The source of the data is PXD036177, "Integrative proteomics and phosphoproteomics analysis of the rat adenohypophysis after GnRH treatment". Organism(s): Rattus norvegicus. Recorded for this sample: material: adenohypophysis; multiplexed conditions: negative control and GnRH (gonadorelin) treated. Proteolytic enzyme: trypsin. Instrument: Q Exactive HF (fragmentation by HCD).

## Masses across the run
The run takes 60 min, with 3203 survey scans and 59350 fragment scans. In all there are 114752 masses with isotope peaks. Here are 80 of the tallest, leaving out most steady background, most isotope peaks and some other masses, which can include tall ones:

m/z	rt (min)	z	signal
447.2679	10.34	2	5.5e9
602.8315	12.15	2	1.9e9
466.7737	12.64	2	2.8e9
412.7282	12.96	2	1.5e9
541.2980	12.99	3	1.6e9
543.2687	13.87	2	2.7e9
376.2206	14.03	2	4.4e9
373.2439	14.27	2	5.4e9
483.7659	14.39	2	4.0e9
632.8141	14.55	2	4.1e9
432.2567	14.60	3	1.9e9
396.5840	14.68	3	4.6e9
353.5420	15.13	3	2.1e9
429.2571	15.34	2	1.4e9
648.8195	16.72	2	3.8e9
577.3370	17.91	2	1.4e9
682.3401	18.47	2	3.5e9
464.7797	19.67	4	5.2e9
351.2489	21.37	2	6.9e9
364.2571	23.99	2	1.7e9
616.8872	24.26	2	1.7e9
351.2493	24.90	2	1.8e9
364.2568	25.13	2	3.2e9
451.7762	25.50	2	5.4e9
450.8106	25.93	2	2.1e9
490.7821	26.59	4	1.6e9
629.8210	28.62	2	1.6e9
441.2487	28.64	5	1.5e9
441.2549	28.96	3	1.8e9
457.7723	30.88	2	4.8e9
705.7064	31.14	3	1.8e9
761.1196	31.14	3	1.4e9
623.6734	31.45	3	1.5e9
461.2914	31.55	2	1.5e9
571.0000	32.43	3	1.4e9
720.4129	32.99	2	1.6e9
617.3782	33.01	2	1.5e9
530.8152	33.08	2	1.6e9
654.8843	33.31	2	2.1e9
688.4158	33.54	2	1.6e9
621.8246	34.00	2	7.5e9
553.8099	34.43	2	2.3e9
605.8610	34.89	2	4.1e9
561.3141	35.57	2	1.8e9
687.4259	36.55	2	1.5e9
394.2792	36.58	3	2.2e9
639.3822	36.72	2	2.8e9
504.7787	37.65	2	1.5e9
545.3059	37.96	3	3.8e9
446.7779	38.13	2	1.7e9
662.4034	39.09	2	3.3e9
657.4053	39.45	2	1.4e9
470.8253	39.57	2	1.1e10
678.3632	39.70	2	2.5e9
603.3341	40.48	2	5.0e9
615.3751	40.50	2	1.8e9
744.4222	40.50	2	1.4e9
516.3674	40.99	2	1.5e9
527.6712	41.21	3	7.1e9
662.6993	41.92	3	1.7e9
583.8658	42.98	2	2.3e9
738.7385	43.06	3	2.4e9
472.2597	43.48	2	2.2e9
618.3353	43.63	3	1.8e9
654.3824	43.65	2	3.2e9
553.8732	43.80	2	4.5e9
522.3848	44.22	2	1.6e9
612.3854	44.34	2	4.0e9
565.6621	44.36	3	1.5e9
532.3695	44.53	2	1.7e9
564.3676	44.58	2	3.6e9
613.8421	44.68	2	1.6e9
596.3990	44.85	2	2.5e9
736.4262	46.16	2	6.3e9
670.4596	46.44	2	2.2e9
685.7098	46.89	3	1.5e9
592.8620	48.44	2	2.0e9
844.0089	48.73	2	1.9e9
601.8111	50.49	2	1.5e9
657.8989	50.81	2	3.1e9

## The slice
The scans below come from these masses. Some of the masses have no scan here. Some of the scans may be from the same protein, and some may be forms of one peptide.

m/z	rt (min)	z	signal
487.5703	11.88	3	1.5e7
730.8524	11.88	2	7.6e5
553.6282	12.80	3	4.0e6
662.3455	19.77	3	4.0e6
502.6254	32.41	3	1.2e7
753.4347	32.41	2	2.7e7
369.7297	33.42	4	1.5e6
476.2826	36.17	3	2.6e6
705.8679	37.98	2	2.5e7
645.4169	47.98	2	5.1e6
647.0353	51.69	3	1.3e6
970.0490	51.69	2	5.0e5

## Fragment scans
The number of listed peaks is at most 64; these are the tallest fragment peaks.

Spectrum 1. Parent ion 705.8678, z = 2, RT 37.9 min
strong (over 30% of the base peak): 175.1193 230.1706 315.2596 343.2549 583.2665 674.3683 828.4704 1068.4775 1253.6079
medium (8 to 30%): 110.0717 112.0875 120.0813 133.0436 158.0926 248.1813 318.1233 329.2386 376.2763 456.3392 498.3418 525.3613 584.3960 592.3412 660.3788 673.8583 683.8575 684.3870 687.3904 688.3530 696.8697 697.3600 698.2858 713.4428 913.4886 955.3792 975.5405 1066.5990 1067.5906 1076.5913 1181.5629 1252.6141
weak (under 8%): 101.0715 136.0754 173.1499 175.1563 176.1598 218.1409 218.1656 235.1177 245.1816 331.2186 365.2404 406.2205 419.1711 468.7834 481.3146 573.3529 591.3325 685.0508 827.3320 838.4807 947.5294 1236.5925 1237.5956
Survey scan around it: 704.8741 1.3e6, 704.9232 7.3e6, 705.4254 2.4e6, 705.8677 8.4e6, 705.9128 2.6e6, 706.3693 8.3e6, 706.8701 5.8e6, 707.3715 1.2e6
Rank 1: (+229.16)-ILQEDFTC(+57.02)R
Match probability: 99%
Other contenders: none
Source protein: Prolow-density lipoprotein receptor-related protein 1 (Lrp1, G3V928)
Peak identities: whole tag (230.1706); y_4 (583.2665); b_5 (828.4704); b_1 (343.2549); y_1 (175.1193); y_8 (1068.4775); a_1 (315.2596); y_2-NH3 (318.1233); F immonium (120.0813); b_2 (456.3392); precursor-NH3++ (697.3600); precursor-H2O++ (696.8697); y_7 (955.3792); b_3 (584.3960); b_6 (975.5405); y_5 (698.2858); y_1-NH3 (158.0926); C(cam) immonium (133.0436); b_4 (713.4428); b_7 (1076.5913); R-NH3 immonium (112.0875); b_8 iso1 (1237.5956); b_8 (1236.5925); y_3-NH3 (419.1711); y_6 (827.3320); Q immonium (101.0715)
Likely interfering peptide: (+229.16)-TLENPEPLLR, 2+, precursor 705.91. Ions: y_4 (498.3418); b_4 (687.3904); y_7 (838.4807); b_6 (913.4886)

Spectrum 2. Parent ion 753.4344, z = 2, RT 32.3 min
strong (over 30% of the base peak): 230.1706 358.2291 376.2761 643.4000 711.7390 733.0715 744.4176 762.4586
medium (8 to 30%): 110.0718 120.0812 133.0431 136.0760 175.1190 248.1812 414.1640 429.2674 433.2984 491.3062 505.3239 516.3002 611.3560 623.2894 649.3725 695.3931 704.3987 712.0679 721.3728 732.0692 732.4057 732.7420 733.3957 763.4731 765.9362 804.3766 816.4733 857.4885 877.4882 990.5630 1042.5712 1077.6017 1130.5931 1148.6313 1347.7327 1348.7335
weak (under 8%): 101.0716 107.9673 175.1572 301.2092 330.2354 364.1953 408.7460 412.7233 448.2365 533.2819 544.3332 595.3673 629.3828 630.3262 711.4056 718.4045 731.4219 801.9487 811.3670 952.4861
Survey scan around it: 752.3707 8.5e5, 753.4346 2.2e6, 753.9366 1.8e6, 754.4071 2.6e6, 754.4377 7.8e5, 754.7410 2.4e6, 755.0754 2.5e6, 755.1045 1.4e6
Rank 1: (+229.16)-QISEGLGSEK(+229.16)
Match probability: 55%
Other contenders: none
Source protein: PR/SET domain 16 (Prdm16, A0A096MJ70), if the peptide is right
Peak identities: y_1 (376.2761); whole tag (230.1706); b_5 (744.4176); y_5 (762.4586); b_1 (358.2291); b_9 (1130.5931); y_9 (1148.6313); y_4 (649.3725); b_6 (857.4885); y_2 (505.3239); a_1 (330.2354); Q immonium (101.0716)

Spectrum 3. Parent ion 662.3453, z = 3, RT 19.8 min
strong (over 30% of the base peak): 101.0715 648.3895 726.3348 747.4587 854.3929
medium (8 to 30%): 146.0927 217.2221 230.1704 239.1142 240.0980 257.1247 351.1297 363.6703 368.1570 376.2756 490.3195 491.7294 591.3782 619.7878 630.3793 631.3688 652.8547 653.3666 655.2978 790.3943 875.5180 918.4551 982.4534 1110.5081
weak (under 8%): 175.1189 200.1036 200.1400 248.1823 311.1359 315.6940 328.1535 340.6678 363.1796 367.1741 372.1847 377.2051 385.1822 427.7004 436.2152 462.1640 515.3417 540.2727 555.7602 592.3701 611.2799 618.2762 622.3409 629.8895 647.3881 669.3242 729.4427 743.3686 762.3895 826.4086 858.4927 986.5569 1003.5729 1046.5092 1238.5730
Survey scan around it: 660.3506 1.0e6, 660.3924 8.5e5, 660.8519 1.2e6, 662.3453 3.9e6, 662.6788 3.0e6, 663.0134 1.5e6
Rank 1: (+229.16)-M(+15.99)YDAQQQQVGTNK(+229.16)
Match probability: 99%
Other contenders: none
Source protein: Prolow-density lipoprotein receptor-related protein 1 (Lrp1, G3V928)
Peak identities: y_4 (648.3895); b_5 (854.3929); y_5 (747.4587); b_4 (726.3348); Q immonium (101.0715); b_3 (655.2978); b_6 (982.4534); internal QQ (257.1247); y_2 (490.3195); whole tag (230.1704); y_4-H2O (630.3793); y_1 (376.2756); b_5-CH4SO (790.3943); y_6 (875.5180); b_6-CH4SO (918.4551); b_7 (1110.5081); y_4-NH3 (631.3688); y_6-NH3 (858.4927); y_5-H2O (729.4427); b_1 (377.2051); b_2 (540.2727); internal QQQ (385.1822); y_4-H2O++ (315.6940); internal AQ (200.1036); y_7 (1003.5729); b_7-CH4SO (1046.5092); b_8 (1238.5730); y_7-NH3 (986.5569)

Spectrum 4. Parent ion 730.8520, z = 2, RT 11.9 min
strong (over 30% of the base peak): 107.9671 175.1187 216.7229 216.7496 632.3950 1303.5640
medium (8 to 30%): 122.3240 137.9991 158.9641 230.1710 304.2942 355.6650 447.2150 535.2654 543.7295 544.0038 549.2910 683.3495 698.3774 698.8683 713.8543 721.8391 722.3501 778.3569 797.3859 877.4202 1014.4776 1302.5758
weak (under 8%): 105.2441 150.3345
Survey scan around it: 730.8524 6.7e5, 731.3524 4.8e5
Rank 1: (+229.16)-GC(+57.02)HVNEC(+57.02)LSR
Match probability: 99%
Other contenders: none
Source protein: Prolow-density lipoprotein receptor-related protein 1 (Lrp1, G3V928)
Peak identities: y_1 (175.1187); whole tag (230.1710); y_4 (535.2654); b_4 (683.3495); y_7 (877.4202); y_6 (778.3569); precursor-H2O++ (721.8391); b_7++ (543.7295); b_5 (797.3859); y_8 (1014.4776)

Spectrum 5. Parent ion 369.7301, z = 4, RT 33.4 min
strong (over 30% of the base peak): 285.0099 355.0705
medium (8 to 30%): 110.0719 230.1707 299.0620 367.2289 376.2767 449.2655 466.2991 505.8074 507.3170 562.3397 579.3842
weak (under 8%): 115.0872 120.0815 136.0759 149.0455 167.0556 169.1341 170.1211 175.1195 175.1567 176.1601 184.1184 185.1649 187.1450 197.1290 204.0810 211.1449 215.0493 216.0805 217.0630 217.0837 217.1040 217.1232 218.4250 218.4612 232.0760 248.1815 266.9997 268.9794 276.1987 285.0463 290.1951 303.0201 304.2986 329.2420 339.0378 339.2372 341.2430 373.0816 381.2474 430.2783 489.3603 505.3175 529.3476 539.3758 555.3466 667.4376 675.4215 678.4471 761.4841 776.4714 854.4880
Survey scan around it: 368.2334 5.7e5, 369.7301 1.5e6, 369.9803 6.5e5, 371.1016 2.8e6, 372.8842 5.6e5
Rank 1: (+229.16)-HVRNIHNK(+229.16)
Match probability: 30%
Other contenders: none
Source protein: PR/SET domain 16 (Prdm16, A0A096MJ70), if the peptide is right
Peak identities: b_1 (367.2289); y_1 (376.2767); whole tag (230.1707); b_2 (466.2991); y_6++ (505.8074); H immonium (110.0719); b_1++ (184.1184); a_1 (339.2372); y_7++ (555.3466)

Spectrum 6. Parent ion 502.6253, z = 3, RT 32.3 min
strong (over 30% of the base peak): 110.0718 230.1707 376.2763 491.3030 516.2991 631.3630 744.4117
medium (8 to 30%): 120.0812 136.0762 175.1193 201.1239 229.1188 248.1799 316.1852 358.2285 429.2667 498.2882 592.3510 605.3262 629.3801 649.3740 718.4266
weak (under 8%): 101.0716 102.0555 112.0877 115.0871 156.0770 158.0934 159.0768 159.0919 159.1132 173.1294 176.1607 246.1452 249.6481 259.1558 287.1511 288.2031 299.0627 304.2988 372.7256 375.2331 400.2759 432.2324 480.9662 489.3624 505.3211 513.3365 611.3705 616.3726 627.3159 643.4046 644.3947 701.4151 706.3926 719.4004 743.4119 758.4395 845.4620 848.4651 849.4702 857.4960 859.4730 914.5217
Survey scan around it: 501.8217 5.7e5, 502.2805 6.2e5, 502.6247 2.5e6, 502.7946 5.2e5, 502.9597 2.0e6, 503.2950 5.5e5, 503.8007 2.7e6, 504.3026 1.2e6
Rank 1: (+229.16)-QISEGLGSEK(+229.16)
Match probability: 80%
Other contenders: none
Source protein: PR/SET domain 16 (Prdm16, A0A096MJ70), if the peptide is right
Peak identities: b_5 (744.4117); y_1 (376.2763); y_4-H2O (631.3630); whole tag (230.1707); y_4 (649.3740); y_4-H2O++ (316.1852); y_3 (592.3510); b_1 (358.2285); b_6 (857.4960); E immonium (102.0555); y_5-H2O++ (372.7256); Q immonium (101.0716); b_7 (914.5217); y_2 (505.3211)

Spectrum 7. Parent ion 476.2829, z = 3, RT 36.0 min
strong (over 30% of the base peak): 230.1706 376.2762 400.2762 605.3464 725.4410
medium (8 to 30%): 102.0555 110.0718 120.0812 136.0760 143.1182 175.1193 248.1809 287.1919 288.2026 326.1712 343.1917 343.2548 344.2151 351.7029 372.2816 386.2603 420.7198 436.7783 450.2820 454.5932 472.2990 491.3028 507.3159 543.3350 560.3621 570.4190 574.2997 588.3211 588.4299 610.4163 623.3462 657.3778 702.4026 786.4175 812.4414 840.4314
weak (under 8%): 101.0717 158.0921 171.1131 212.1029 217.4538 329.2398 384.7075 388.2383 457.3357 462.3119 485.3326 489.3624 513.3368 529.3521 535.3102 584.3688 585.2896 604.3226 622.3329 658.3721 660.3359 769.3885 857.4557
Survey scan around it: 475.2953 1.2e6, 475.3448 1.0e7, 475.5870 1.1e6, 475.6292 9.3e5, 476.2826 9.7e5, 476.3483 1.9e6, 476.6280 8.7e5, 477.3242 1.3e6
Rank 1: (+229.16)-GIPLDPNDK(+229.16)
Match probability: 99%
Other contenders: none
Source protein: Prolow-density lipoprotein receptor-related protein 1 (Lrp1, G3V928)
Peak identities: y_1 (376.2762); whole tag (230.1706); b_2 (400.2762); y_3 (605.3464); b_5 (725.4410); y_2 (491.3028); y_4++ (351.7029); a_2 (372.2816); y_4 (702.4026); y_4-NH3++ (343.1917); b_1 (287.1919); y_3-NH3 (588.3211); internal PLD (326.1712); b_4 (610.4163)

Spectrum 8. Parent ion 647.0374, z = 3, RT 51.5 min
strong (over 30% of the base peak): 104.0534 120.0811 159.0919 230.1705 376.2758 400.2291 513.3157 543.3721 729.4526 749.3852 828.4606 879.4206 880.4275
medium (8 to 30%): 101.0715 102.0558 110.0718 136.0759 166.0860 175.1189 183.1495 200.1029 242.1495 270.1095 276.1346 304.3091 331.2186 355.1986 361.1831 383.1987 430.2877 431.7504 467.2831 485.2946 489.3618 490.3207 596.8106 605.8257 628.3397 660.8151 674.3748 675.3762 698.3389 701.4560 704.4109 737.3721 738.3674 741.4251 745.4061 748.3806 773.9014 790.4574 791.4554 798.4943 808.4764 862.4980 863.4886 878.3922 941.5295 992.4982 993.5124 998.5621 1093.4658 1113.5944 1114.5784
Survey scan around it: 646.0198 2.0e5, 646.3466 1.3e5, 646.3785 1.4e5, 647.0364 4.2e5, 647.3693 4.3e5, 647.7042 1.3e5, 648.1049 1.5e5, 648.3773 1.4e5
Rank 1: (+229.16)-TVLWPN(+0.98)GLSLDIPAGR
Match probability: 98%
Other contenders: none
Source protein: Prolow-density lipoprotein receptor-related protein 1 (Lrp1, G3V928)
Peak identities: b_3 (543.3721); b_4 (729.4526); y_4 (400.2291); y_5 (513.3157); y_8 (828.4606); whole tag (230.1705); W immonium (159.0919); b_2 (430.2877); y_6 (628.3397); y_12++ (605.8257); y_1 (175.1189); a_4 (701.4560); y_11 (1113.5944); b_7 (998.5621); internal PN(+0.98)G (270.1095); y_7 (741.4251); b_1 (331.2186); b_6 (941.5295)

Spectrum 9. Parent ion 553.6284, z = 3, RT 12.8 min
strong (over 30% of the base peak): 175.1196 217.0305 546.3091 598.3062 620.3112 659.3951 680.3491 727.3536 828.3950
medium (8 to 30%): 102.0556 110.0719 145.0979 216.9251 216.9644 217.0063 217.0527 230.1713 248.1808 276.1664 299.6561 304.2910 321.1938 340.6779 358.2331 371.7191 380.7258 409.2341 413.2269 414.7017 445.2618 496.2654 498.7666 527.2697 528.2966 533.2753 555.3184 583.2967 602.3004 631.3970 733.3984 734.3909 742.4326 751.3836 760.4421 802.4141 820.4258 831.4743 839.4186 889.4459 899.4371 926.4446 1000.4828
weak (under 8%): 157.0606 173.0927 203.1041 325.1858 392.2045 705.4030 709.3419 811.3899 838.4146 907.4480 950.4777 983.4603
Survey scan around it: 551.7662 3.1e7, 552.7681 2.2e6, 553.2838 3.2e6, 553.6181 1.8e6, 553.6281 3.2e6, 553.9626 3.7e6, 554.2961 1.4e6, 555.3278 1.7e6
Rank 1: (+229.16)-QSTLTATEANHTR
Match probability: 99%
Other contenders: none
Source protein: Similar to 2610033H07Rik protein (Predicted), isoform CRA_b (Nop14, A6IK19)
Peak identities: b_3 (546.3091); b_4 (659.3951); y_5 (598.3062); y_7 (828.3950); y_6 (727.3536); y_1 (175.1196); y_8 (899.4371); b_5 (760.4421); b_5-H2O (742.4326); y_4 (527.2697); b_3-H2O (528.2966); y_9 (1000.4828); whole tag (230.1713); b_6 (831.4743); H immonium (110.0719); y_2 (276.1664); b_2 (445.2618); y_3 (413.2269); a_4 (631.3970); E immonium (102.0556); y_5++ (299.6561); b_1 (358.2331); y_7++ (414.7017); internal TA-CO (145.0979); y_6-H2O (709.3419); y_9-NH3 (983.4603); internal TA (173.0927)

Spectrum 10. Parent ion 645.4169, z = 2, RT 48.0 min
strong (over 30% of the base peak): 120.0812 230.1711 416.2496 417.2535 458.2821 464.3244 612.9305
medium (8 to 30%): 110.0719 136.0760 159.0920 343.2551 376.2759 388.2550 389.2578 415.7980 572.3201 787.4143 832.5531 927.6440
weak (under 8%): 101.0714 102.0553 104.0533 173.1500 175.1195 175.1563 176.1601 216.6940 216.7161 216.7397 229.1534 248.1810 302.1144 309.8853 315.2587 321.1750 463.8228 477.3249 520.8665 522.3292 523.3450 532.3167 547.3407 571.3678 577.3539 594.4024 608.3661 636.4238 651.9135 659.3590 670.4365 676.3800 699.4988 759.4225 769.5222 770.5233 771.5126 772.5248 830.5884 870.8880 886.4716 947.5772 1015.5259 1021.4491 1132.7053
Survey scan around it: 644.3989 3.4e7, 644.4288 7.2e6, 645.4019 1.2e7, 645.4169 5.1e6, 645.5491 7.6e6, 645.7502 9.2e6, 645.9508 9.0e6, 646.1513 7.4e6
Rank 1: (+229.16)-LDPVLFK(+229.16)
Match probability: 95%
Other contenders: none
Source protein: Exostosin-1 (Ext1, G3V901)
Peak identities: whole tag (230.1711); b_2 (458.2821); F immonium (120.0812); y_1 (376.2759); y_5 (832.5531); b_1 (343.2551); a_1 (315.2587); y_3 (636.4238); y_2 (523.3450); y_6 (947.5772)

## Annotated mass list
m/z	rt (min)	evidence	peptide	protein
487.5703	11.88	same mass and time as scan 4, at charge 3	(+229.16)-GC(+57.02)HVNEC(+57.02)LSR	Lrp1
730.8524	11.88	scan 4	(+229.16)-GC(+57.02)HVNEC(+57.02)LSR	Lrp1
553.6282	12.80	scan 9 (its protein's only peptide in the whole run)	(+229.16)-QSTLTATEANHTR	Nop14 (rests on one peptide)
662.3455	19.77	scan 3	(+229.16)-M(+15.99)YDAQQQQVGTNK(+229.16)	Lrp1
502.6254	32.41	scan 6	(+229.16)-QISEGLGSEK(+229.16) (uncertain)	Prdm16, if the peptide is right
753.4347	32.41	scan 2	(+229.16)-QISEGLGSEK(+229.16) (uncertain)	Prdm16, if the peptide is right
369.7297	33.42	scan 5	(+229.16)-HVRNIHNK(+229.16) (only a guess)	Prdm16, if the peptide is right
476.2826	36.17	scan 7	(+229.16)-GIPLDPNDK(+229.16)	Lrp1
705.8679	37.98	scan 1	(+229.16)-ILQEDFTC(+57.02)R	Lrp1
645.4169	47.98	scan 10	(+229.16)-LDPVLFK(+229.16)	Ext1
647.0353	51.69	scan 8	(+229.16)-TVLWPN(+0.98)GLSLDIPAGR	Lrp1
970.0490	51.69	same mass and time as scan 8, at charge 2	(+229.16)-TVLWPN(+0.98)GLSLDIPAGR	Lrp1

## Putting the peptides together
- Scans 1, 3, 4, 7 and 8: 5 peptides of Prolow-density lipoprotein receptor-related protein 1 (Lrp1, G3V928). These scans cover residues 698-713, 795-807, 1904-1912, 2511-2519 and 2939-2948 of its 4545 residues.